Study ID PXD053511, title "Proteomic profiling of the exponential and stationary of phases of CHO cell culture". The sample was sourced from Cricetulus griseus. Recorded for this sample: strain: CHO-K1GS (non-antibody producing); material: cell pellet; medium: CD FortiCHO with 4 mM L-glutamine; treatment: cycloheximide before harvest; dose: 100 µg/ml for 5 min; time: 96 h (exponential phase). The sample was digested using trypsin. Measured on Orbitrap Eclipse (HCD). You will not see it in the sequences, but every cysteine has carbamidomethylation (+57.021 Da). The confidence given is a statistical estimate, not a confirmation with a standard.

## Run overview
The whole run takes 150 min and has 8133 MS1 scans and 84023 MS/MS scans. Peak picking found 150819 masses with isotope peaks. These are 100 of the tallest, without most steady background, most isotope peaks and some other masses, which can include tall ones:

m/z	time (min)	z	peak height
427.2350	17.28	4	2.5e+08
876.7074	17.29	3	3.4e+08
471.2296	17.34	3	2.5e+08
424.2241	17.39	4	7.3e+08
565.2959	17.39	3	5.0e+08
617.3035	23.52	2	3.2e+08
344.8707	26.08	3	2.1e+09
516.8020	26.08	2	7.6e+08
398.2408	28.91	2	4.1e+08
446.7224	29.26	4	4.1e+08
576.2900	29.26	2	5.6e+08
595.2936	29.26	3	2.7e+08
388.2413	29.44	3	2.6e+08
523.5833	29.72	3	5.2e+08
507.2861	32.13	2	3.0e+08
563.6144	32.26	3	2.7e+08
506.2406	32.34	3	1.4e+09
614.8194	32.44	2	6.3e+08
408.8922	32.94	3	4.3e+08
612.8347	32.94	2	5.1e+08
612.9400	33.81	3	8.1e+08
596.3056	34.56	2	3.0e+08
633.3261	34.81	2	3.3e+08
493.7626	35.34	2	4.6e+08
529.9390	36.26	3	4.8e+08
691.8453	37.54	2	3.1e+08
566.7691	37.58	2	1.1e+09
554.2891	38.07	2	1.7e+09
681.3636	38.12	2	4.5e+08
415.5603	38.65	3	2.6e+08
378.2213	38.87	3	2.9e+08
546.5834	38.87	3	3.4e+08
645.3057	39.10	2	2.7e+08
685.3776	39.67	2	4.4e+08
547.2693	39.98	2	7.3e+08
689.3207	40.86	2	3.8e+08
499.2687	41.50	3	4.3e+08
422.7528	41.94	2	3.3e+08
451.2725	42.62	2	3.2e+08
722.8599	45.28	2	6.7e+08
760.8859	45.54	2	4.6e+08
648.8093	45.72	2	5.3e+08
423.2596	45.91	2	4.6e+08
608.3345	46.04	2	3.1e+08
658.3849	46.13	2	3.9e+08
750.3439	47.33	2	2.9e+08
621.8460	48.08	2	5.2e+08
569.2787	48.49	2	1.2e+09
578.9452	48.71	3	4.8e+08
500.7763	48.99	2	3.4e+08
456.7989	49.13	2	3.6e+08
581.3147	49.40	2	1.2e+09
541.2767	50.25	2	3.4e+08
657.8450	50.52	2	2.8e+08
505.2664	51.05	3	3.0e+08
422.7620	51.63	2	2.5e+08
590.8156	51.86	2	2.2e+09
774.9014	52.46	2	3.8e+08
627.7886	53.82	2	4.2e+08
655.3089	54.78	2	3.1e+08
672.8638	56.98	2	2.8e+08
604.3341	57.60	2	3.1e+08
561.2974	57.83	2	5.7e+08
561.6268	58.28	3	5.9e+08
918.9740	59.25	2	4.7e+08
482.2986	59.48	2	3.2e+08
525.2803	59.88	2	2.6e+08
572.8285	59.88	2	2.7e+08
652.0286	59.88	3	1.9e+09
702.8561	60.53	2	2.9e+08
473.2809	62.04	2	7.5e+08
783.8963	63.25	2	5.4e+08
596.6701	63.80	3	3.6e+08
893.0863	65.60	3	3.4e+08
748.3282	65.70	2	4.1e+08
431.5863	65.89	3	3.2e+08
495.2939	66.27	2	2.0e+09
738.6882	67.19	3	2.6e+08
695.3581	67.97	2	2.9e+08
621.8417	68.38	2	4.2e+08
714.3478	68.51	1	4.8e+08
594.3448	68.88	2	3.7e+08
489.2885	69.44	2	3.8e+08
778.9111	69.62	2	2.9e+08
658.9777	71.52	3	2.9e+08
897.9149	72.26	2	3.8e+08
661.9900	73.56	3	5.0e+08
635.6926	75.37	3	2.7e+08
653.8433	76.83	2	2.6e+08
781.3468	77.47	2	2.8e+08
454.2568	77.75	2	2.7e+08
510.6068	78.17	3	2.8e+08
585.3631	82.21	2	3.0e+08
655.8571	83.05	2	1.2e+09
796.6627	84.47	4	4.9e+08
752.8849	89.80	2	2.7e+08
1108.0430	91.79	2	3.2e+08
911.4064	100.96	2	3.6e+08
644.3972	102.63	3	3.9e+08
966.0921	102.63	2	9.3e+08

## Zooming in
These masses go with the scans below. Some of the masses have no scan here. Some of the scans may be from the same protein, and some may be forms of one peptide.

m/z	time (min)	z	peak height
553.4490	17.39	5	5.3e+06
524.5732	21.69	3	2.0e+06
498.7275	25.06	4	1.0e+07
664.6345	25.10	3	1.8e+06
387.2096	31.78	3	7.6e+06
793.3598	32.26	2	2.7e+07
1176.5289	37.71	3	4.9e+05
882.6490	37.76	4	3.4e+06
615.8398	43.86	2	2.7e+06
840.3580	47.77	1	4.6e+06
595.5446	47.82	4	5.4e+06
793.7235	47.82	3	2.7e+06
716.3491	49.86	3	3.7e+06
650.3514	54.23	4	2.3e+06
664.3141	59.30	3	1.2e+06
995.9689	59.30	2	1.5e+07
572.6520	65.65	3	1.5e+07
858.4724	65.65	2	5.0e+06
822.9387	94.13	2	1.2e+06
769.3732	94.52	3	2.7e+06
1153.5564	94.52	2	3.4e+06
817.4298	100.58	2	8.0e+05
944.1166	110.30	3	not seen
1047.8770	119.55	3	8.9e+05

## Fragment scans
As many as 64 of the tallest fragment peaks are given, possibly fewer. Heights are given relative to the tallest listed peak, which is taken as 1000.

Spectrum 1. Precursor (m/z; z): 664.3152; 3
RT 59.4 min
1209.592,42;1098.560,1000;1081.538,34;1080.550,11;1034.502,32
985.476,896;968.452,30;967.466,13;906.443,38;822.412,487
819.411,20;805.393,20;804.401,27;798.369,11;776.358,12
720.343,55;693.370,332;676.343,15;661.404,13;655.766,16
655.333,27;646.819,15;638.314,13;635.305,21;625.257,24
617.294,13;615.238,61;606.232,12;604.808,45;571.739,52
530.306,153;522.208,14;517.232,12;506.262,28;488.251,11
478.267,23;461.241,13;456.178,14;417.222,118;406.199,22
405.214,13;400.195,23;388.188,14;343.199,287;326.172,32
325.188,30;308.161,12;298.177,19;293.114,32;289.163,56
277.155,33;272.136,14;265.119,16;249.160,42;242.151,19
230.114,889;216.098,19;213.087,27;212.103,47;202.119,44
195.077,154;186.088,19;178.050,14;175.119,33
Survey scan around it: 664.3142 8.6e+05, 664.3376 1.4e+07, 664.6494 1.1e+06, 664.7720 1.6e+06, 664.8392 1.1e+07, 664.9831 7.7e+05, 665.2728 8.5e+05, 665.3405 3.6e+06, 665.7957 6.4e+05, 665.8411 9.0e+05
Assigned peaks:
* 720.34 = y6
* 819.41 = y7 +V
* 906.44 = y8 +S
* 1034.50 = y10 +GA
* 216.10 = b2 +SQ
* 646.82 = y12-H2O++
* 776.36 = b7-H2O
Assignment: SQQYSSIYGASVSDEELK (90%)
Protein: Coiled-coil-helix-coiled-coil-helix domain containing 3 (Chchd3, G3HH22)
Probable co-eluting peptide: TQLYEYLQNR [z=2] - y1 175.12, b2 230.11, y2 289.16, b3 343.20, y3 417.22, b4 506.26, y4 530.31, b5 635.31, y5 693.37, b6 798.37, y6 822.41, y7 985.48, y8 1098.56

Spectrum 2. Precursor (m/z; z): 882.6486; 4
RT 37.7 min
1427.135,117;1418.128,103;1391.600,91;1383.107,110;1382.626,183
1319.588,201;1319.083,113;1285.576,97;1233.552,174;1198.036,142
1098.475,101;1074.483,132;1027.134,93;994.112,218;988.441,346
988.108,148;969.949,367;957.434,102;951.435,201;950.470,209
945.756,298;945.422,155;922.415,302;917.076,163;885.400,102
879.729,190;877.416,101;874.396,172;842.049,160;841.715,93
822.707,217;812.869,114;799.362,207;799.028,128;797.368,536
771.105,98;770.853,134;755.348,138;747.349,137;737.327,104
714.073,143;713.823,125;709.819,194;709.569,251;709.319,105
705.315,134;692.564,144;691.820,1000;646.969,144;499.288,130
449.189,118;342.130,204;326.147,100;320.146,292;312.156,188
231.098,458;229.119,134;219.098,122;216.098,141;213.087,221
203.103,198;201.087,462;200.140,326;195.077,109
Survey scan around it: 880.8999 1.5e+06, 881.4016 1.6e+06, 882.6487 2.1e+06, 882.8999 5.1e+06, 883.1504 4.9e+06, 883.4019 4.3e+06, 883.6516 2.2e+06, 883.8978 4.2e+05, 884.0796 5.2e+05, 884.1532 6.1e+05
Assigned peaks:
* 219.10 = y2 +EA
* 320.15 = y3 +T
* 449.19 = y4 +E
* 200.14 = b2 +AK
* 499.29 = b5 +AEV
* 950.47 = b10
* 747.35 = b15++
* 812.87 = b16++ +M
* 969.95 = b19++ +KGE
* 646.97 = b19+++
* 755.35 = b22+++ +PNN
* 1198.04 = b23++ +M
* 799.03 = b23+++
* 1233.55 = b24++ +A
* 822.71 = b24+++
* 841.72 = b25+++ +G
* 1319.08 = b26++ +N
* 879.73 = b26+++
* 1383.11 = b27++ +Q
* 922.42 = b27+++
* 994.11 = b29+++ +SQ
* 1027.13 = b30+++ +V
* 201.09 = y2-H2O
* 1418.13 = b28-NH3++
* 203.10 = int TE-CO
* 213.09 = int TE-H2O
* 216.10 = int QS
* 229.12 = int EV
* 231.10 = int TE
* 326.15 = int PNN
* 799.36 = b23+++ isotope
* 842.05 = b25+++ isotope
* 1319.59 = b26++ isotope
Assignment: AKAEVAAGDHPTDTEMKGEPNNMAGNQSQVETEA (99%)
Protein: peptidylprolyl isomerase (Fkbp4, A0A9J7JZX2)
Probable co-eluting peptide: ATPNPPNPSGQCPICR [z=2] - y5 705.32, y9 1074.48, y11 1285.58, y12 1382.63

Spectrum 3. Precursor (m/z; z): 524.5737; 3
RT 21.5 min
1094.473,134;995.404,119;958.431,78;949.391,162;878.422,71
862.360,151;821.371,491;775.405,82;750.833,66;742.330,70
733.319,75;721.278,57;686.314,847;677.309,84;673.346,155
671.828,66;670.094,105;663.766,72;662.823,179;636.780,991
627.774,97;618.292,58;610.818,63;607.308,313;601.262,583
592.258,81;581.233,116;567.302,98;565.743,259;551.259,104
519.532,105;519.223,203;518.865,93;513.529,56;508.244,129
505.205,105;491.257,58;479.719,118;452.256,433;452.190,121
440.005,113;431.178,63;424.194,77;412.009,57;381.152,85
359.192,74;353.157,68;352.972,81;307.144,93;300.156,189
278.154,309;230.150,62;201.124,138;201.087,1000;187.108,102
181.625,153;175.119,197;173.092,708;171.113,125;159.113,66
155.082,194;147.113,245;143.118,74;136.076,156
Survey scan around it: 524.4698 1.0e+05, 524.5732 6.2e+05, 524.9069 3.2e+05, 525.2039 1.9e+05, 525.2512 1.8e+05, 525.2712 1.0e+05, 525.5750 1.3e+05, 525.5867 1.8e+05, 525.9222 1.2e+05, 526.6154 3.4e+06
Assigned peaks:
* 147.11 = y1 +K
* 278.15 = y2 +M
* 508.24 = y4 +TE
* 821.37 = y7 +PTD
* 958.43 = y8 +H
* 479.72 = y8++
* 565.74 = y10++ +GD
* 601.26 = y11++ +A
* 636.78 = y12++ +A
* 686.31 = y13++ +V
* 750.83 = y14++ +E
* 201.09 = b2 +AE
* 300.16 = b3 +V
* 592.26 = y11-H2O++
* 627.77 = y12-H2O++
* 677.31 = y13-H2O++
* 742.33 = y14-NH3++
* 173.09 = a2
* 143.12 = int VA-CO
* 171.11 = int VA
* 381.15 = int AGDH
Assignment: AEVAAGDHPTDTEMK (99%)
Protein: peptidylprolyl isomerase (Fkbp4, A0A9J7JZX2)

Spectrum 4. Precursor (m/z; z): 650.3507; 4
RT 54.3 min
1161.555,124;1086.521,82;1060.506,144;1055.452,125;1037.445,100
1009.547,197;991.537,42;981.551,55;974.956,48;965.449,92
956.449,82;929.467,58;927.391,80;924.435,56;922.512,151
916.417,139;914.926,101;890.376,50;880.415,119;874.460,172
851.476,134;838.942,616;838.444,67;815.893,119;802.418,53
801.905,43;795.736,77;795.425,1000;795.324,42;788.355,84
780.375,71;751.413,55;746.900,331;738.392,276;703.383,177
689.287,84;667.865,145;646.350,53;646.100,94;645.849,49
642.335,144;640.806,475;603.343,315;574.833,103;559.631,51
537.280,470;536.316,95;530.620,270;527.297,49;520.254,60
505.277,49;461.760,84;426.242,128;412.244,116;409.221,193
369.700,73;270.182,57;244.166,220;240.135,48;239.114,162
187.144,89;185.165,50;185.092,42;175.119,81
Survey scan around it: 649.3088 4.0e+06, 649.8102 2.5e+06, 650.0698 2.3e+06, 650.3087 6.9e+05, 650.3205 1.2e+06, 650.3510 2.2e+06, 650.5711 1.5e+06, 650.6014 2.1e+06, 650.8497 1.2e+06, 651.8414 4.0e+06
Assigned peaks:
* 175.12 = y1 +R
* 574.83 = y11++
* 603.34 = y12++ +G
* 667.87 = y13++ +E
* 703.38 = y14++ +A
* 746.90 = y15++ +S
* 795.43 = y16++ +P
* 530.62 = y16+++
* 838.94 = y17++ +S
* 559.63 = y17+++
* 874.46 = y18++ +A
* 527.30 = b5
* 738.39 = b7 +PN
* 369.70 = b7++
* 851.48 = b8 +L
* 426.24 = b8++
* 922.51 = b9 +A
* 461.76 = b9++
* 1009.55 = b10 +S
* 505.28 = b10++
* 991.54 = b10-H2O
* 981.55 = a10
* 645.85 = parent-H2O++++
* 646.10 = parent-NH3++++
* 185.09 = int SP
* 646.35 = parent-NH3++++ isotope
Assignment: AADRLPNLASPSAEGPPRPSLGTAPR (90%)
Protein: Target of myb1 trafficking protein (Tom1, A0A8C2M512)

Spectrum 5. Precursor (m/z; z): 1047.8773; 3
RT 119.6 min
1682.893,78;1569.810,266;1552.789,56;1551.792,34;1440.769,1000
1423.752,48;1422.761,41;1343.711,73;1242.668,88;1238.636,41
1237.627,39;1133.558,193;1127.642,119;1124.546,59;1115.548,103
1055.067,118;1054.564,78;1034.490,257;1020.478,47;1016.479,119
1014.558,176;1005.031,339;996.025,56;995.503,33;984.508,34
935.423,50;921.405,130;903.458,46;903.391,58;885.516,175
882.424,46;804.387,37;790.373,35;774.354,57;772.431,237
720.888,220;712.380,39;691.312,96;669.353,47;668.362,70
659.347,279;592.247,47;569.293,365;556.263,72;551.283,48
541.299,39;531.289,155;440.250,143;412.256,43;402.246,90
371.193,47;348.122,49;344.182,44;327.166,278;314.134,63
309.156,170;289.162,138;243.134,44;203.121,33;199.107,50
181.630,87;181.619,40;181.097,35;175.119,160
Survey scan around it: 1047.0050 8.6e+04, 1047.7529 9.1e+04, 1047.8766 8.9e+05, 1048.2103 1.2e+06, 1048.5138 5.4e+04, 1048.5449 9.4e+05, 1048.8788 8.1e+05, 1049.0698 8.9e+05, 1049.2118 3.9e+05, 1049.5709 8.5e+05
Assigned peaks:
* 175.12 = y1 +R
* 289.16 = y2 +N
* 402.25 = y3 +L
* 531.29 = y4 +E
* 659.35 = y5 +Q
* 772.43 = y6 +L
* 885.52 = y7 +L
* 1014.56 = y8 +E
* 1127.64 = y9 +L
* 1242.67 = y10 +D
* 1343.71 = y11 +T
* 1440.77 = y12 +P
* 720.89 = y12++
* 1569.81 = y13 +E
* 1682.89 = y14 +I
* 1005.03 = y17++ +PTQ
* 1054.56 = y18++ +V
* 691.31 = b6
* 921.41 = b8 +TE
* 1034.49 = b9 +L
* 1133.56 = b10 +V
* 1422.76 = y12-H2O
* 1423.75 = y12-NH3
* 712.38 = y12-NH3++
* 1551.79 = y13-H2O
* 1552.79 = y13-NH3
* 996.03 = y17-H2O++
* 774.35 = b7-H2O
* 903.39 = b8-H2O
* 1016.48 = b9-H2O
* 1115.55 = b10-H2O
* 203.12 = a2
* 181.10 = int PT-H2O
* 199.11 = int PT
* 243.13 = int EL
* 309.16 = int PTQ-H2O
* 314.13 = int PTD
* 327.17 = int PTQ
* 344.18 = int LTE
* 348.12 = int MSE
* 371.19 = int QIE
* 440.25 = int PTQI
* 556.26 = int PTDLE
* 569.29 = int PTQIE
* 1055.07 = y18++ isotope
Assignment: VMSEMLTELVPTQIEPTDLELLQELNR (99%)
Protein: Target of myb1 trafficking protein (Tom1, A0A8C2M512)

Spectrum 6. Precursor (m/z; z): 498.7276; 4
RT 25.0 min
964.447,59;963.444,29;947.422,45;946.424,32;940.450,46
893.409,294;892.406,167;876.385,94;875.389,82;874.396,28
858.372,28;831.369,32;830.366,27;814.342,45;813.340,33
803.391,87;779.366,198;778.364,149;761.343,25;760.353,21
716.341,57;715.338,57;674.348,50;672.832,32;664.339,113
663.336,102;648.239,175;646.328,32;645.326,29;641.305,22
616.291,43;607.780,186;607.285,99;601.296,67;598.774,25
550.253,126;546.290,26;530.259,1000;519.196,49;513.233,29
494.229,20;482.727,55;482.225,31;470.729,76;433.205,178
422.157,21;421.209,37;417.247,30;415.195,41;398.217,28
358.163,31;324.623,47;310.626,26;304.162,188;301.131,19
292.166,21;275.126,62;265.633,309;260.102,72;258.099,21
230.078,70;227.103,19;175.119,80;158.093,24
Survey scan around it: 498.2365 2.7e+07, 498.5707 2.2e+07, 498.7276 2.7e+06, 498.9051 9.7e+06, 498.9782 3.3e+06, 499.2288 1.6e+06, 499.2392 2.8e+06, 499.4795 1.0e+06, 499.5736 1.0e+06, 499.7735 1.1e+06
Assigned peaks:
* 175.12 = y1 +R
* 304.16 = y2 +E
* 417.25 = y3 +I
* 546.29 = y4 +E
* 674.35 = y5 +Q
* 803.39 = y6 +E
* 940.45 = y7 +H
* 470.73 = y7++
* 616.29 = y9++ +QY
* 672.83 = y10++ +I
* 275.13 = b2 +HH
* 519.20 = b4 +ED
* 260.10 = b4++
* 648.24 = b5 +E
* 324.62 = b5++
* 158.09 = y1-NH3
* 607.29 = y9-H2O++
* 607.78 = y9-NH3++
* 494.23 = parent-H2O++++
* 358.16 = int DEI
Assignment: HHEDEIQYHEQEIER (99%)
Protein: ATPase inhibitor, mitochondrial (Atp5if1, G3H1Z3)

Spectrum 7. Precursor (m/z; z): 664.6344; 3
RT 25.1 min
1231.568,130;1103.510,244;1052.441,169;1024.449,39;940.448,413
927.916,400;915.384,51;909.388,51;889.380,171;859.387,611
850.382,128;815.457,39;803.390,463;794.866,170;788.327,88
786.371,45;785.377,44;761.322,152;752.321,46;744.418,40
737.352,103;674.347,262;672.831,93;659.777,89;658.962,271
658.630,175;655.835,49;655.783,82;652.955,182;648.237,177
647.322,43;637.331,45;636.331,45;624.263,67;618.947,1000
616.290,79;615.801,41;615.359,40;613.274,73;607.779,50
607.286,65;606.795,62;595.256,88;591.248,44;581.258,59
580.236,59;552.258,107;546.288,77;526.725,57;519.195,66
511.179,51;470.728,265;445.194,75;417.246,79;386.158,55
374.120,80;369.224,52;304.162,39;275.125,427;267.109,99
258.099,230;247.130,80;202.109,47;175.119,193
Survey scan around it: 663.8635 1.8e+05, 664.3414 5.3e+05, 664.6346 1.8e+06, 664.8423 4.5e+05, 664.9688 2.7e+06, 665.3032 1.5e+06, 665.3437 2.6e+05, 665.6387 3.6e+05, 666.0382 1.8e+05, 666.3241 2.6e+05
Same neutral mass as scan 6, in a different charge state and at about the same time. Recurring here: scan 6's y3, y4, y5, y6, y7, y7++, y9++ and y10++.
Assigned peaks:
* 175.12 = y1 +R
* 304.16 = y2 +E
* 417.25 = y3 +I
* 546.29 = y4 +E
* 674.35 = y5 +Q
* 803.39 = y6 +E
* 940.45 = y7 +H
* 470.73 = y7++
* 1103.51 = y8 +Y
* 552.26 = y8++
* 1231.57 = y9 +Q
* 616.29 = y9++
* 672.83 = y10++ +I
* 737.35 = y11++ +E
* 794.87 = y12++ +D
* 859.39 = y13++ +E
* 927.92 = y14++ +H
* 618.95 = y14+++
* 275.13 = b2 +HH
* 519.20 = b4 +ED
* 648.24 = b5 +E
* 761.32 = b6 +I
* 889.38 = b7 +Q
* 445.19 = b7++
* 1052.44 = b8 +Y
* 526.73 = b8++
* 595.26 = b9++ +H
* 659.78 = b10++ +E
* 788.33 = b12++ +QE
* 909.39 = b14++ +IE
* 785.38 = y6-H2O
* 607.29 = y9-H2O++
* 607.78 = y9-NH3++
* 850.38 = y13-H2O++
* 386.16 = b3-H2O
* 247.13 = a2
* 1024.45 = a8
* 658.63 = parent-H2O+++
* 658.96 = parent-NH3+++
* 267.11 = int HE
* 374.12 = int EDE
* 511.18 = int HEDE
Assignment: HHEDEIQYHEQEIER (99%)
Protein: ATPase inhibitor, mitochondrial (Atp5if1, G3H1Z3)

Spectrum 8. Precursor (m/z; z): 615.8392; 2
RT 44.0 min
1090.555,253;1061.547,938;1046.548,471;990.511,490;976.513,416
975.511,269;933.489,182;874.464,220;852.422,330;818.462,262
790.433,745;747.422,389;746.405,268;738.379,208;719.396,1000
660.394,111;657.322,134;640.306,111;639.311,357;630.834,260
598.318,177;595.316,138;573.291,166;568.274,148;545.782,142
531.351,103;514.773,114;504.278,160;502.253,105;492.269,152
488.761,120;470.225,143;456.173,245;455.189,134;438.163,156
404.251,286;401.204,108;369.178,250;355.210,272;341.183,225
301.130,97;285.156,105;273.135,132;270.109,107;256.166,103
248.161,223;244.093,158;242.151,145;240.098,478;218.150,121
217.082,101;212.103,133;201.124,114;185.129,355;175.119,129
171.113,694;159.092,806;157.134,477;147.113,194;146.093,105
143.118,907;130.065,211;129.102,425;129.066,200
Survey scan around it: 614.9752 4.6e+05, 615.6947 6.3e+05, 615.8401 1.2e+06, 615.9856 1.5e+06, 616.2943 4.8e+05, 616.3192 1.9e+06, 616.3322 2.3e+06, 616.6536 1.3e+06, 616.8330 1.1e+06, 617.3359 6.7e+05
Assigned peaks:
* 175.12 = y1 +R
* 504.28 = y4 +TVE
* 746.41 = y6 +EL
* 874.46 = y7 +Q
* 975.51 = y8 +T
* 1046.55 = y9 +A
* 185.13 = b2 +AI
* 256.17 = b3 +A
* 514.77 = y9-H2O++
* 157.13 = a2
Assignment: AIATQELTVER (90%)
Protein: Activator of 90 kDa heat shock protein ATPase homolog 2 isoform X3 (Ahsa2p, A0A9J7EV46)
Probable co-eluting peptide: AVAGDASESALLK [z=2] - y1 147.11, b2 171.11, b3 242.15, y5 531.35, y6 660.39, y7 747.42, y8 818.46, y9 933.49, y10 990.51, y11 1061.55

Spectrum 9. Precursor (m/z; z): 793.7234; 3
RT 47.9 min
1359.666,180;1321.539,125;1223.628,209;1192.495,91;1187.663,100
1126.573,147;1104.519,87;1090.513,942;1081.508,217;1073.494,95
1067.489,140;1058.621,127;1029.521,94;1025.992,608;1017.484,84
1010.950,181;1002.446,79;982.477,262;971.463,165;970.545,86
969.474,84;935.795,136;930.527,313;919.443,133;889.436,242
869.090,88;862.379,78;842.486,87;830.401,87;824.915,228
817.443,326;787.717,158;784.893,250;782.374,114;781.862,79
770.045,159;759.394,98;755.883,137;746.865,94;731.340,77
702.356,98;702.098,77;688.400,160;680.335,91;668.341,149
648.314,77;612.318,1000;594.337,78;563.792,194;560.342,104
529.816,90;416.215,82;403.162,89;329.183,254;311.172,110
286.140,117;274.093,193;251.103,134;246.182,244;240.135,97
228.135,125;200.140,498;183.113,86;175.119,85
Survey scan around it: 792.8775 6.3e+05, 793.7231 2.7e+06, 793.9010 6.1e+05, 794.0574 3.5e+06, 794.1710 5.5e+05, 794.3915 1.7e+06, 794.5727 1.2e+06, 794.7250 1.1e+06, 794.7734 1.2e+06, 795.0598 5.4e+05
Assigned peaks:
* 246.18 = y2 +VK
* 560.34 = y5 +SNI
* 688.40 = y6 +Q
* 817.44 = y7 +E
* 930.53 = y8 +L
* 1058.62 = y9 +K
* 529.82 = y9++
* 1187.66 = y10 +E
* 594.34 = y10++
* 759.39 = y13++ +NSE
* 824.92 = y14++ +M
* 889.44 = y15++ +E
* 982.48 = y16++ +W
* 1025.99 = y17++ +S
* 1090.51 = y18++ +E
* 770.05 = y19+++ +K
* 200.14 = b2 +AK
* 329.18 = b3 +E
* 416.22 = b4 +S
* 731.34 = b6 +WE
* 862.38 = b7 +M
* 1192.50 = b10 +NSE
* 1321.54 = b11 +E
* 781.86 = b13++ +KL
* 1010.95 = b17++
* 1067.49 = b18++ +I
* 1017.48 = y17-NH3++
* 1081.51 = y18-H2O++
* 183.11 = b2-NH3
* 311.17 = b3-H2O
* 1002.45 = b17-NH3++
* 787.72 = parent-H2O+++
* 228.14 = int NI
* 403.16 = int ESW
Assignment: AKESWEMNSEEKLEQSNIVK (99%)
Protein: peptidylprolyl isomerase (Fkbp4, A0A9J7JZX2)

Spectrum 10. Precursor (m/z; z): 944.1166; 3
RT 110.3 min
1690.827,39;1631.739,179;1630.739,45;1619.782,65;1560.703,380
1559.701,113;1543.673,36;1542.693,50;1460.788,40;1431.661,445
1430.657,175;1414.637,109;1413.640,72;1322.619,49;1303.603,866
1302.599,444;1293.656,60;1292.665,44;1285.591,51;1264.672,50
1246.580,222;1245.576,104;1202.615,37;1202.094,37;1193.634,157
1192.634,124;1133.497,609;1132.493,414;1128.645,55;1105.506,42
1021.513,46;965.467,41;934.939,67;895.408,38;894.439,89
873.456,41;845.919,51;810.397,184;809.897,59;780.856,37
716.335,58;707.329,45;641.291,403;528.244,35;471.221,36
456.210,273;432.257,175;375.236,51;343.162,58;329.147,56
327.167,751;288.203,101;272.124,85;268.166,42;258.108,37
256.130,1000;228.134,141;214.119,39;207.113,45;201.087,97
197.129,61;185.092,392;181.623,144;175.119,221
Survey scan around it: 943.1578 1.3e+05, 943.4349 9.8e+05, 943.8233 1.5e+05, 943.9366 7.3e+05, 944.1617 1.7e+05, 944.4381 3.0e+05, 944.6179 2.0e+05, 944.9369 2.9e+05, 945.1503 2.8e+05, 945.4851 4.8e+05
Assigned peaks:
* 175.12 = y1 +R
* 288.20 = y2 +L
* 1431.66 = y12
* 716.34 = y12++
* 1560.70 = y13 +E
* 780.86 = y13++
* 1631.74 = y14 +A
* 327.17 = b3 +TPQ
* 1413.64 = y12-H2O
* 1414.64 = y12-NH3
* 707.33 = y12-H2O++
* 1542.69 = y13-H2O
* 1543.67 = y13-NH3
* 272.12 = int AEA
* 329.15 = int QAE
Assignment: TPQQAEMLGLQAEAPEEKSEEEDLR as its M+2 isotope (70%) / TPQQ(deam)AEMLGLQAEAPEEKSEEEDLR as its M+1 isotope (15%) / other (15%)
The 1 Da shift has two readings: isotope or deamidation.
Protein: Zinc finger protein ZPR1 (I79_019552, G3I7Q5)

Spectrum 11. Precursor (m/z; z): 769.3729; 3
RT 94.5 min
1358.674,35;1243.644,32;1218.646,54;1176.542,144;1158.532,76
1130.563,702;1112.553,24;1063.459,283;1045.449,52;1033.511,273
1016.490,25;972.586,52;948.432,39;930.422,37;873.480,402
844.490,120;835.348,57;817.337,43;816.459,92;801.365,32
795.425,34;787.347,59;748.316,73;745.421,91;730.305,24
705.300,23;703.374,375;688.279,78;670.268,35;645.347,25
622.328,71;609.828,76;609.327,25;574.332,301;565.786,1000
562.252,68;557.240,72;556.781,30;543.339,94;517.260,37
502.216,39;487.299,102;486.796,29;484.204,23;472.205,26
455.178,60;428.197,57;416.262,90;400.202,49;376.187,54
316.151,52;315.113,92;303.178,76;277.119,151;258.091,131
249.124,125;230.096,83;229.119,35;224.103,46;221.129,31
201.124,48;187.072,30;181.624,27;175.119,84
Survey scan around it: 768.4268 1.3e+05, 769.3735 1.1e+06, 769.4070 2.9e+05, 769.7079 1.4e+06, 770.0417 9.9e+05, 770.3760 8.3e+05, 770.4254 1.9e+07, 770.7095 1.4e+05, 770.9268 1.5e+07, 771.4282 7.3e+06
Assigned peaks:
* 175.12 = y1 +R
* 303.18 = y2 +Q
* 416.26 = y3 +I
* 487.30 = y4 +A
* 574.33 = y5 +S
* 703.37 = y6 +E
* 816.46 = y7 +L
* 873.48 = y8 +G
* 1033.51 = y9 +C
* 517.26 = y9++
* 1130.56 = y10 +P
* 565.79 = y10++
* 1243.64 = y11 +L
* 622.33 = y11++
* 1358.67 = y12 +D
* 277.12 = b2 +FE
* 376.19 = b3 +V
* 562.25 = b5 +GE
* 748.32 = b7 +GE
* 835.35 = b8 +S
* 948.43 = b9 +L
* 1063.46 = b10 +D
* 1176.54 = b11 +L
* 1016.49 = y9-NH3
* 1112.55 = y10-H2O
* 556.78 = y10-H2O++
* 730.31 = b7-H2O
* 817.34 = b8-H2O
* 930.42 = b9-H2O
* 1045.45 = b10-H2O
* 1158.53 = b11-H2O
* 249.12 = a2
* 187.07 = int GE
* 201.12 = int SL
* 229.12 = int EV
* 230.10 = int PC-CO
* 258.09 = int PC
* 315.11 = int PCG
* 316.15 = int SLD
* 428.20 = int LPCG
* 557.24 = int PCGLE
Assignment: FEVGEGESLDLPCGLESAIQR (99%)
Protein: peptidylprolyl isomerase (Fkbp4, A0A9J7JZX2)

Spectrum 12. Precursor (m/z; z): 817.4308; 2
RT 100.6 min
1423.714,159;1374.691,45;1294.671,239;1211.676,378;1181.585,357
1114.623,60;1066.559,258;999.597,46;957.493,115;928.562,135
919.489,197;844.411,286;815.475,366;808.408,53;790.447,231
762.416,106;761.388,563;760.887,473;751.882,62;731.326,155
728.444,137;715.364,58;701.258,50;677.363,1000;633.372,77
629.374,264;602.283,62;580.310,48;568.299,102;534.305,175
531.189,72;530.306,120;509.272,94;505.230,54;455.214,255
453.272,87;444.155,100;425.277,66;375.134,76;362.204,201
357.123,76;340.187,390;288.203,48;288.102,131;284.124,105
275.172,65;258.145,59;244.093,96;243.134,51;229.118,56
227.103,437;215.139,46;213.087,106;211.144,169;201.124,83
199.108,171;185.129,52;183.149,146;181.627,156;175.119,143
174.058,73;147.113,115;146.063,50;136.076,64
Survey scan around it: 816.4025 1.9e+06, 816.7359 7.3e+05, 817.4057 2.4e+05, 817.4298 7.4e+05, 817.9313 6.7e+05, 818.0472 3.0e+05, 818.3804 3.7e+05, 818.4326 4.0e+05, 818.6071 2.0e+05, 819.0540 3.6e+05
Assigned peaks:
* 147.11 = y1 +K
* 275.17 = y2 +Q
* 362.20 = y3 +S
* 509.27 = y4 +F
* 580.31 = y5 +A
* 677.36 = y6 +P
* 790.45 = y7 +I
* 919.49 = y8 +E
* 1066.56 = y9 +F
* 1181.59 = y10 +D
* 1294.67 = y11 +L
* 1423.71 = y12 +E
* 760.89 = y13++ +P
* 211.14 = b2 +IP
* 340.19 = b3 +E
* 453.27 = b4 +L
* 568.30 = b5 +D
* 715.36 = b6 +F
* 844.41 = b7 +E
* 957.49 = b8 +I
* 258.15 = y2-NH3
* 751.88 = y13-H2O++
* 183.15 = a2
* 425.28 = a4
* 199.11 = int PE-CO
* 201.12 = int LD-CO
* 215.14 = int EL-CO
* 227.10 = int PE
* 229.12 = int LD
* 243.13 = int EL
* 455.21 = int PELD
* 505.23 = int ELDF
* 602.28 = int PELDF
* 731.33 = int PELDFE
* 761.39 = y13++ isotope
Assignment: IPELDFEIPAFSQK (99%)
Protein: Zinc finger protein ZPR1 (I79_019552, G3I7Q5)

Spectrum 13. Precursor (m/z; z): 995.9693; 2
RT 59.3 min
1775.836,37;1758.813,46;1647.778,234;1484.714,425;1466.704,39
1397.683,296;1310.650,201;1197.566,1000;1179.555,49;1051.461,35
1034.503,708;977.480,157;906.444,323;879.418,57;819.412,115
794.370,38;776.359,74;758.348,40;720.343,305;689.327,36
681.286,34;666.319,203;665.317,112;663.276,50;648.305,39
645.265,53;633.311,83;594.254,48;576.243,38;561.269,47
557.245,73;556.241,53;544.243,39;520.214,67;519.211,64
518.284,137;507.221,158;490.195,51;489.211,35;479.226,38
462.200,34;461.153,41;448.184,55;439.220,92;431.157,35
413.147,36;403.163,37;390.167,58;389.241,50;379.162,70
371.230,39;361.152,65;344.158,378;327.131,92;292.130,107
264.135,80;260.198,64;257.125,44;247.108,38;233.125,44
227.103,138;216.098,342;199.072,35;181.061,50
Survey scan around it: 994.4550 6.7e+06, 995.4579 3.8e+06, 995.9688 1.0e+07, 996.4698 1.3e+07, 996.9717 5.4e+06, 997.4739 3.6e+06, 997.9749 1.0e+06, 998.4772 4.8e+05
Same neutral mass as scan 1, in a different charge state and at about the same time. Recurring here: scan 1's b2, y6, y7, y8 and y10.
Assigned peaks:
* 260.20 = y2 +LK
* 389.24 = y3 +E
* 518.28 = y4 +E
* 633.31 = y5 +D
* 720.34 = y6 +S
* 819.41 = y7 +V
* 906.44 = y8 +S
* 977.48 = y9 +A
* 1034.50 = y10 +G
* 1197.57 = y11 +Y
* 1310.65 = y12 +I
* 1397.68 = y13 +S
* 1484.71 = y14 +S
* 1647.78 = y15 +Y
* 1775.84 = y16 +Q
* 216.10 = b2 +SQ
* 344.16 = b3 +Q
* 507.22 = b4 +Y
* 594.25 = b5 +S
* 681.29 = b6 +S
* 794.37 = b7 +I
* 371.23 = y3-H2O
* 1179.56 = y11-H2O
* 1466.70 = y14-H2O
* 1758.81 = y16-NH3
* 879.42 = y16-H2O++
* 199.07 = b2-NH3
* 327.13 = b3-NH3
* 489.21 = b4-H2O
* 490.20 = b4-NH3
* 576.24 = b5-H2O
* 663.28 = b6-H2O
* 776.36 = b7-H2O
* 479.23 = a4
* 257.13 = int QQ
* 264.14 = int QY-CO
* 292.13 = int QY
* 361.15 = int QYS-H2O
* 379.16 = int QYS
* 461.15 = int SDEE
Assignment: SQQYSSIYGASVSDEELK (99%)
Protein: Coiled-coil-helix-coiled-coil-helix domain containing 3 (Chchd3, G3HH22)

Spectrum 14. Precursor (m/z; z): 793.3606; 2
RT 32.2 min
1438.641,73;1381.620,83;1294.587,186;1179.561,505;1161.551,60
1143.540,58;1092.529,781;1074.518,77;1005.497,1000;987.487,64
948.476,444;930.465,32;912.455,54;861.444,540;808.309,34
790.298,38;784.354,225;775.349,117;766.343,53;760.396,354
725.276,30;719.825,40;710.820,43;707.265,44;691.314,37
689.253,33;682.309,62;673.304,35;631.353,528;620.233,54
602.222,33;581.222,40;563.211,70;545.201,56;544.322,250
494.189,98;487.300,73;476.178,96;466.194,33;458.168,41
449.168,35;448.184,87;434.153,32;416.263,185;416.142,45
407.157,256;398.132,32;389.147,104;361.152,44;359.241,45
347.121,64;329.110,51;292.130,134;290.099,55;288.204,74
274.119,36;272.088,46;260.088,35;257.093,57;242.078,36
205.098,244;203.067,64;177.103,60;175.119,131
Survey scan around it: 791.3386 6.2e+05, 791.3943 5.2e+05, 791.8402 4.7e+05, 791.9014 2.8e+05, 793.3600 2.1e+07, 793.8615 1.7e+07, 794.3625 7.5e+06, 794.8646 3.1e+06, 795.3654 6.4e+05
Assigned peaks:
* 175.12 = y1 +R
* 288.20 = y2 +I
* 359.24 = y3 +A
* 416.26 = y4 +G
* 487.30 = y5 +A
* 544.32 = y6 +G
* 631.35 = y7 +S
* 760.40 = y8 +E
* 861.44 = y9 +T
* 948.48 = y10 +S
* 1005.50 = y11 +G
* 1092.53 = y12 +S
* 1179.56 = y13 +S
* 1294.59 = y14 +D
* 1381.62 = y15 +S
* 691.31 = y15++
* 1438.64 = y16 +G
* 719.83 = y16++
* 205.10 = b2 +FG
* 292.13 = b3 +S
* 407.16 = b4 +D
* 494.19 = b5 +S
* 581.22 = b6 +S
* 725.28 = b8 +GS
* 930.47 = y10-H2O
* 987.49 = y11-H2O
* 1074.52 = y12-H2O
* 1161.55 = y13-H2O
* 682.31 = y15-H2O++
* 710.82 = y16-H2O++
* 274.12 = b3-H2O
* 389.15 = b4-H2O
* 476.18 = b5-H2O
* 563.21 = b6-H2O
* 620.23 = b7-H2O
* 707.27 = b8-H2O
* 808.31 = b9-H2O
* 177.10 = a2
* 466.19 = a5
* 784.35 = parent-H2O++
* 203.07 = int SD
* 242.08 = int GSD-H2O
* 260.09 = int GSD
* 272.09 = int SDS-H2O
* 290.10 = int SDS
* 347.12 = int GSDS
Assignment: FGSDSSGSTESGAGAIR (99%)
Protein: ATPase inhibitor, mitochondrial (Atp5if1, G3H1Z3)

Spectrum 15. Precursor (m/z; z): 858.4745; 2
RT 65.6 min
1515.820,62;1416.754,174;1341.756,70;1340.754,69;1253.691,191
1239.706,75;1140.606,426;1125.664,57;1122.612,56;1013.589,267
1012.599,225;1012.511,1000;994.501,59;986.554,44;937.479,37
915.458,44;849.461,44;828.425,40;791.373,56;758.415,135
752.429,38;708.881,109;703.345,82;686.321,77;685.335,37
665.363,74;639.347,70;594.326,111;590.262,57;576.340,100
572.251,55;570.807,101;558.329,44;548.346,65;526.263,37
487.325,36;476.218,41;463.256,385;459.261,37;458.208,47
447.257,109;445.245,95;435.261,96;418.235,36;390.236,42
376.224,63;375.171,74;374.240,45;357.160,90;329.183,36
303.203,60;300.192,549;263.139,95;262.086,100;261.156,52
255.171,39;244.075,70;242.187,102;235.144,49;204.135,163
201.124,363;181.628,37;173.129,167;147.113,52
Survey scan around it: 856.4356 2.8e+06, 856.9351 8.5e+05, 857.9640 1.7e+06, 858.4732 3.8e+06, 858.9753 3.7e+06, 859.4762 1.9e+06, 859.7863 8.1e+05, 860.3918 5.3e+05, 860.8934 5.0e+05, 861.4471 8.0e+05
Assigned peaks:
* 147.11 = y1 +K
* 204.14 = y2 +G
* 303.20 = y3 +V
* 390.24 = y4 +S
* 447.26 = y5 +G
* 594.33 = y6 +F
* 665.36 = y7 +A
* 828.43 = y8 +Y
* 915.46 = y9 +S
* 1012.51 = y10 +P
* 1140.61 = y11 +K
* 570.81 = y11++
* 1253.69 = y12 +L
* 1416.75 = y13 +Y
* 708.88 = y13++
* 1515.82 = y14 +V
* 758.42 = y14++
* 201.12 = b2 +SI
* 300.19 = b3 +V
* 463.26 = b4 +Y
* 576.34 = b5 +L
* 1122.61 = b10
* 994.50 = y10-H2O
* 445.25 = b4-H2O
* 558.33 = b5-H2O
* 173.13 = a2
* 435.26 = a4
* 548.35 = a5
* 849.46 = parent-H2O++
* 235.14 = int VY-CO
* 242.19 = int LK
* 263.14 = int VY
* 376.22 = int IVY
Assignment: SIVYLKPSYAFGSVGK (99%)
Protein: peptidylprolyl isomerase (Fkbp4, A0A9J7JZX2)
Probable co-eluting peptide: CTLTNIPQTQALLNK [z=2] - y2 261.16, b2 262.09, y3 374.24, b3 375.17, b4 476.22, y4 487.33, b5 590.26, b6 703.35, y10 1125.66, y11 1239.71, y12 1340.75

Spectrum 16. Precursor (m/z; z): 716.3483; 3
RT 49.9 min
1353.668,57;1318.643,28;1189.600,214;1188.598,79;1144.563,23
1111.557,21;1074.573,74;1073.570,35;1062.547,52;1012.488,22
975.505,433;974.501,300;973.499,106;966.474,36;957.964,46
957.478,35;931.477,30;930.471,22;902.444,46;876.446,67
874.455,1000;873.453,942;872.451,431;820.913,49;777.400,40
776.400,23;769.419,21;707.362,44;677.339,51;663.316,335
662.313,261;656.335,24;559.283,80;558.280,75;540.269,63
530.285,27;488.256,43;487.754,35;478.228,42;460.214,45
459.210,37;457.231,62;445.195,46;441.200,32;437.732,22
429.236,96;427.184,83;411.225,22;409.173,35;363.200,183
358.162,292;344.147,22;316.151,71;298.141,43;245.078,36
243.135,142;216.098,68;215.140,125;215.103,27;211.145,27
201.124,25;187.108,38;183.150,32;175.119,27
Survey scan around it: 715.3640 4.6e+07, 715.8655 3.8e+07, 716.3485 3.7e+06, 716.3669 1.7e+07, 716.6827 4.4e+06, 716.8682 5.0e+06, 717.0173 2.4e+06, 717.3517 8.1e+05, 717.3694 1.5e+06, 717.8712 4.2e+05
Compared with scan 13, this peptide measures about 156.10 Da heavier. Recurring here: scan 13's b2. Shifted by that mass: scan 13's y6 to 876.45 (y7 here), y8 to 1062.55 (y9 here), y11 to 1353.67 (y12 here).
Assigned peaks:
* 175.12 = y1 +R
* 876.45 = y7
* 488.26 = y8++ +V
* 1062.55 = y9 +S
* 1353.67 = y12 +YGA
* 677.34 = y12++
* 777.40 = y14++ +SI
* 820.91 = y15++ +S
* 902.44 = y16++ +Y
* 966.47 = y17++ +Q
* 216.10 = b2 +SQ
* 957.48 = y17-H2O++
* 957.96 = y17-NH3++
Assignment: SQQYSSIYGASVSDEELKR (99%)
Protein: Coiled-coil-helix-coiled-coil-helix domain containing 3 (Chchd3, G3HH22)
Probable co-eluting peptide: IEDVTPIPSDSTR [z=2] - b2 243.14, b3 358.16, y3 363.20, b4 457.23, y4 478.23, b5 558.28, y6 662.31, y8 872.45, y9 973.50

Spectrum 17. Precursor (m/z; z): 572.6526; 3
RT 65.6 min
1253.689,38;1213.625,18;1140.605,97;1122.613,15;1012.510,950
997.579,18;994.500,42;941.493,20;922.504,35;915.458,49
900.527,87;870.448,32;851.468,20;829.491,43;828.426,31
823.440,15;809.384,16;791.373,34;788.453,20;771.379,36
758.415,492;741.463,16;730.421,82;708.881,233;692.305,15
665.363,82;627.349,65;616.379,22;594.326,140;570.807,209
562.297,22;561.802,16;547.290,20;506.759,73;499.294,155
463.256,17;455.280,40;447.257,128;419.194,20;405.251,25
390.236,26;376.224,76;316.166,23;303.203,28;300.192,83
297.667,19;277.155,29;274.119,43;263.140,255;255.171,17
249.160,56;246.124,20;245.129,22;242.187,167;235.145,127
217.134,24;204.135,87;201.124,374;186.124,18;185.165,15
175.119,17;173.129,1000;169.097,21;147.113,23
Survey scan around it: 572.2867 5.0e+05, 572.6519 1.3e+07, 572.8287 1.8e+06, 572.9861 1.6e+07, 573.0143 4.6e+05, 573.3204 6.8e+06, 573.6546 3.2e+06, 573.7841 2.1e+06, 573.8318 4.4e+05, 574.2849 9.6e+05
The same neutral mass as scan 15, in a different charge state and at about the same time. Shared peaks include that scan's y8, y9, y10, y11, y11++, y12, y13++ and y14++.
Assigned peaks:
* 147.11 = y1 +K
* 204.14 = y2 +G
* 303.20 = y3 +V
* 390.24 = y4 +S
* 447.26 = y5 +G
* 594.33 = y6 +F
* 297.67 = y6++
* 665.36 = y7 +A
* 828.43 = y8 +Y
* 915.46 = y9 +S
* 1012.51 = y10 +P
* 506.76 = y10++
* 1140.61 = y11 +K
* 570.81 = y11++
* 1253.69 = y12 +L
* 627.35 = y12++
* 708.88 = y13++ +Y
* 758.42 = y14++ +V
* 201.12 = b2 +SI
* 300.19 = b3 +V
* 463.26 = b4 +Y
* 1122.61 = b10
* 186.12 = y2-H2O
* 994.50 = y10-H2O
* 561.80 = y11-H2O++
* 562.30 = y11-NH3++
* 173.13 = a2
* 235.15 = int VY-CO
* 242.19 = int LK
* 249.16 = int YL-CO
* 263.14 = int VY
* 277.16 = int YL
* 376.22 = int IVY
* 405.25 = int YLK
* 419.19 = int PSYA
Assignment: SIVYLKPSYAFGSVGK (99%)
Protein: peptidylprolyl isomerase (Fkbp4, A0A9J7JZX2)
Probable co-eluting peptide: FPAVNSLIQR [z=2] - y1 175.12, b2 245.13, b3 316.17, y5 616.38, y6 730.42, y7 829.49, y8 900.53, y9 997.58

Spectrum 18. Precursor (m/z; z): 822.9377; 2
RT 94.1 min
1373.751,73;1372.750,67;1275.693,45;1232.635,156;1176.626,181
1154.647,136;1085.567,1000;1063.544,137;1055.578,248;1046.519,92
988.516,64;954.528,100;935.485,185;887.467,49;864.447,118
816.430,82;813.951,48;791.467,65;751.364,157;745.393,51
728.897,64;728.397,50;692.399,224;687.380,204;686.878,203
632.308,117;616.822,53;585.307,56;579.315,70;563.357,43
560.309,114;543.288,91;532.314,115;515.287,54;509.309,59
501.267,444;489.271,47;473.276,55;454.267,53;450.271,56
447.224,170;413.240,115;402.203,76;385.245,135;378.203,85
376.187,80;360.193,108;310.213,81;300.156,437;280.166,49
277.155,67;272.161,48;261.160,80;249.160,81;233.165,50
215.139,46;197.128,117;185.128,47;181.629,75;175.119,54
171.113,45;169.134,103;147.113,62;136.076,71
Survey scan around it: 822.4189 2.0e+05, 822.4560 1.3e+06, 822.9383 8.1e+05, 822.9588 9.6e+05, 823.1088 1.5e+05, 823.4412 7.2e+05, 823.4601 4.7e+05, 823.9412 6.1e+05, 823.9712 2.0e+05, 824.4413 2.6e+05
Assigned peaks:
* 147.11 = y1 +K
* 501.27 = y5
* 632.31 = y6 +M
* 745.39 = y7 +L
* 816.43 = y8 +A
* 887.47 = y9 +A
* 988.52 = y10 +T
* 1085.57 = y11 +P
* 543.29 = y11++
* 1232.64 = y12 +F
* 616.82 = y12++
* 185.13 = b2 +LA
* 300.16 = b3 +D
* 413.24 = b4 +L
* 560.31 = b5 +F
* 272.16 = a3
* 385.25 = a4
* 532.31 = a5
* 376.19 = int DLF
* 447.22 = int ADLF
* 454.27 = int PTAAL
* 585.31 = int PTAALM
Assignment: LADLFPTAALMPGAEK (99%)
Protein: Pseudouridine-5'-phosphatase (Pudp, G3HJM4)
Probable co-eluting peptide: LGTPVLQALGDGDFIK [z=2] - b2 171.11, y5 579.32, y7 751.36, y8 864.45, y9 935.49, y10 1063.54, y11 1176.63, y12 1275.69, y13 1372.75

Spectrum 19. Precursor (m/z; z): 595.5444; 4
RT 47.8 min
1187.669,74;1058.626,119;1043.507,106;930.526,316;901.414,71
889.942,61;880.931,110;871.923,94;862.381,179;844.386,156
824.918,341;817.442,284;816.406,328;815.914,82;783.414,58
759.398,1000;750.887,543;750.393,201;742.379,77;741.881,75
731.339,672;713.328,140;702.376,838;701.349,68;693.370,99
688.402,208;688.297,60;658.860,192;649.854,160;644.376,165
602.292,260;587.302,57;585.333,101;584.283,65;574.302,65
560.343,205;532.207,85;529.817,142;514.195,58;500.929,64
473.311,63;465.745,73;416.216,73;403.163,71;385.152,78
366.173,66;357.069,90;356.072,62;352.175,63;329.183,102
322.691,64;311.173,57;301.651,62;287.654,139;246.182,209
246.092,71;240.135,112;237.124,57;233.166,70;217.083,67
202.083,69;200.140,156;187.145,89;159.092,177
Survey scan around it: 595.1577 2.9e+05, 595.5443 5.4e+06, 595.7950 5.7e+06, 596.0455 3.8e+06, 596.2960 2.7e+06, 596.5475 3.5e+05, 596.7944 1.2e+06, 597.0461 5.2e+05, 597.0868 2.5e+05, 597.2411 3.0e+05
Same neutral mass as scan 9, at another charge and at about the same time. The peaks in common include scan 9's y6, y7, y8, y9, y9++, y10, y13++ and y14++.
Assigned peaks:
* 246.18 = y2 +VK
* 473.31 = y4 +NI
* 560.34 = y5 +S
* 688.40 = y6 +Q
* 817.44 = y7 +E
* 930.53 = y8 +L
* 1058.63 = y9 +K
* 529.82 = y9++
* 1187.67 = y10 +E
* 658.86 = y11++ +E
* 702.38 = y12++ +S
* 759.40 = y13++ +N
* 824.92 = y14++ +M
* 200.14 = b2 +AK
* 329.18 = b3 +E
* 416.22 = b4 +S
* 602.29 = b5 +W
* 301.65 = b5++
* 731.34 = b6 +E
* 366.17 = b6++
* 862.38 = b7 +M
* 585.33 = y10-H2O++
* 649.85 = y11-H2O++
* 693.37 = y12-H2O++
* 750.39 = y13-H2O++
* 750.89 = y13-NH3++
* 815.91 = y14-H2O++
* 816.41 = y14-NH3++
* 880.93 = y15-NH3++
* 311.17 = b3-H2O
* 584.28 = b5-H2O
* 713.33 = b6-H2O
* 901.41 = b15-H2O++
* 574.30 = a5
* 202.08 = int NS
* 217.08 = int ES
* 246.09 = int MN
* 385.15 = int ESW-H2O
* 403.16 = int ESW
* 532.21 = int ESWE
* 159.09 = W immonium
Assignment: AKESWEMNSEEKLEQSNIVK (99%)
Protein: peptidylprolyl isomerase (Fkbp4, A0A9J7JZX2)

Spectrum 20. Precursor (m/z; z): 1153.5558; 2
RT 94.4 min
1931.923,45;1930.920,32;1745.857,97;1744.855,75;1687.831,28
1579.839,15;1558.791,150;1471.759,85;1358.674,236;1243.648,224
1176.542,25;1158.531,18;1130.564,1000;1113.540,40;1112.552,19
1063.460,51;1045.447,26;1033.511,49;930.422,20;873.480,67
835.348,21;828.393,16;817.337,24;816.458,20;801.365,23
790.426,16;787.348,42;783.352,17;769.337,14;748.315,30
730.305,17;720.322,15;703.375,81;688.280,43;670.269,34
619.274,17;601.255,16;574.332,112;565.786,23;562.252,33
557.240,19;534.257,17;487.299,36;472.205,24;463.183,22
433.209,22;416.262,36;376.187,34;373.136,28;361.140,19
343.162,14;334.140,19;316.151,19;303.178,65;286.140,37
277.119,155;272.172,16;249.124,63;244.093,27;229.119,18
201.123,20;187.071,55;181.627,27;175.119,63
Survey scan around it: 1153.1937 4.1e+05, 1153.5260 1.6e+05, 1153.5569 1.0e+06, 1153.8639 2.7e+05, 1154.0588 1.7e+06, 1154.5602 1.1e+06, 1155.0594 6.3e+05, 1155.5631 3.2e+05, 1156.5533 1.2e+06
The same neutral mass as scan 11, in a different charge state and at about the same time. Shared peaks include that scan's y6, y7, y8, y9, y10, y10++, y11 and y12.
Assigned peaks:
* 175.12 = y1 +R
* 303.18 = y2 +Q
* 416.26 = y3 +I
* 487.30 = y4 +A
* 574.33 = y5 +S
* 703.38 = y6 +E
* 816.46 = y7 +L
* 873.48 = y8 +G
* 1033.51 = y9 +C
* 1130.56 = y10 +P
* 565.79 = y10++
* 1243.65 = y11 +L
* 1358.67 = y12 +D
* 1471.76 = y13 +L
* 1558.79 = y14 +S
* 1687.83 = y15 +E
* 1744.86 = y16 +G
* 1930.92 = y18 +GE
* 277.12 = b2 +FE
* 376.19 = b3 +V
* 433.21 = b4 +G
* 562.25 = b5 +E
* 619.27 = b6 +G
* 748.32 = b7 +E
* 835.35 = b8 +S
* 1063.46 = b10 +LD
* 1176.54 = b11 +L
* 1112.55 = y10-H2O
* 1113.54 = y10-NH3
* 730.31 = b7-H2O
* 817.34 = b8-H2O
* 930.42 = b9-H2O
* 1045.45 = b10-H2O
* 1158.53 = b11-H2O
* 249.12 = a2
* 534.26 = a5
* 720.32 = a7
* 187.07 = int GE
* 201.12 = int SL
* 229.12 = int EV
* 244.09 = int GEG
* 286.14 = int EVG
* 316.15 = int SLD
* 343.16 = int VGEG
* 373.14 = int GEGE
* 557.24 = int PCGLE
* 1745.86 = y16 isotope
* 1931.92 = y18 isotope
Assignment: FEVGEGESLDLPCGLESAIQR (99%)
Protein: peptidylprolyl isomerase (Fkbp4, A0A9J7JZX2)

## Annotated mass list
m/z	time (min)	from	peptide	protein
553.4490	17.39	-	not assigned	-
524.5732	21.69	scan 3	AEVAAGDHPTDTEMK	Fkbp4
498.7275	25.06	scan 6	HHEDEIQYHEQEIER	Atp5if1
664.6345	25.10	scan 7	HHEDEIQYHEQEIER	Atp5if1
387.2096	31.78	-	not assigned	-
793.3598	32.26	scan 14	FGSDSSGSTESGAGAIR	Atp5if1
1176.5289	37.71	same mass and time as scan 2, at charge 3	AKAEVAAGDHPTDTEMKGEPNNMAGNQSQVETEA	Fkbp4
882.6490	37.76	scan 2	AKAEVAAGDHPTDTEMKGEPNNMAGNQSQVETEA	Fkbp4
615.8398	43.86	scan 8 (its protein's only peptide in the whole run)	AIATQELTVER	Ahsa2p (rests on one peptide)
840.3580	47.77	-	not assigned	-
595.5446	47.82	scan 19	AKESWEMNSEEKLEQSNIVK	Fkbp4
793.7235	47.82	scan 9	AKESWEMNSEEKLEQSNIVK	Fkbp4
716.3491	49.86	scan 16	SQQYSSIYGASVSDEELKR	Chchd3
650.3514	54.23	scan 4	AADRLPNLASPSAEGPPRPSLGTAPR	Tom1
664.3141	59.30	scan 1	SQQYSSIYGASVSDEELK	Chchd3
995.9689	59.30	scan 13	SQQYSSIYGASVSDEELK	Chchd3
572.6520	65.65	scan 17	SIVYLKPSYAFGSVGK	Fkbp4
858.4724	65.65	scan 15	SIVYLKPSYAFGSVGK	Fkbp4
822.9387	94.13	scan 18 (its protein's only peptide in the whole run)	LADLFPTAALMPGAEK	Pudp (rests on one peptide)
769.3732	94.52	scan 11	FEVGEGESLDLPCGLESAIQR	Fkbp4
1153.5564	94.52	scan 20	FEVGEGESLDLPCGLESAIQR	Fkbp4
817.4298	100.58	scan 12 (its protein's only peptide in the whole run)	IPELDFEIPAFSQK	Zinc finger protein ZPR1 (G3I7Q5) (rests on one peptide)
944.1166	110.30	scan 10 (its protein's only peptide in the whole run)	TPQQAEMLGLQAEAPEEKSEEEDLR as its M+2 isotope (uncertain)	Zinc finger protein ZPR1 (G3I7Q5) (rests on one peptide)
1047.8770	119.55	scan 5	VMSEMLTELVPTQIEPTDLELLQELNR	Tom1

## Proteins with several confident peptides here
- Scans 1, 13 and 16: 2 peptides of Coiled-coil-helix-coiled-coil-helix domain containing 3 (Chchd3, G3HH22). These scans cover residues 46-64 of its 227 residues.
- Scans 2, 3, 9, 11, 15, 17, 19 and 20: 5 peptides of peptidylprolyl isomerase (Fkbp4, A0A9J7JZX2). These scans cover residues 190-210, 217-232, 255-274 and 425-458 of its 458 residues.
- Scans 4 and 5: 2 peptides of Target of myb1 trafficking protein (Tom1, A0A8C2M512). These scans cover residues 233-259 and 470-495 of its 509 residues.
- Scans 6, 7 and 14: 2 peptides of ATPase inhibitor, mitochondrial (Atp5if1, G3H1Z3). These scans cover residues 25-41 and 73-87 of its 106 residues.
- Scans 10 and 12: 2 peptides of Zinc finger protein ZPR1 (I79_019552, G3I7Q5). These scans cover residues 127-140 and 225-249 of its 503 residues.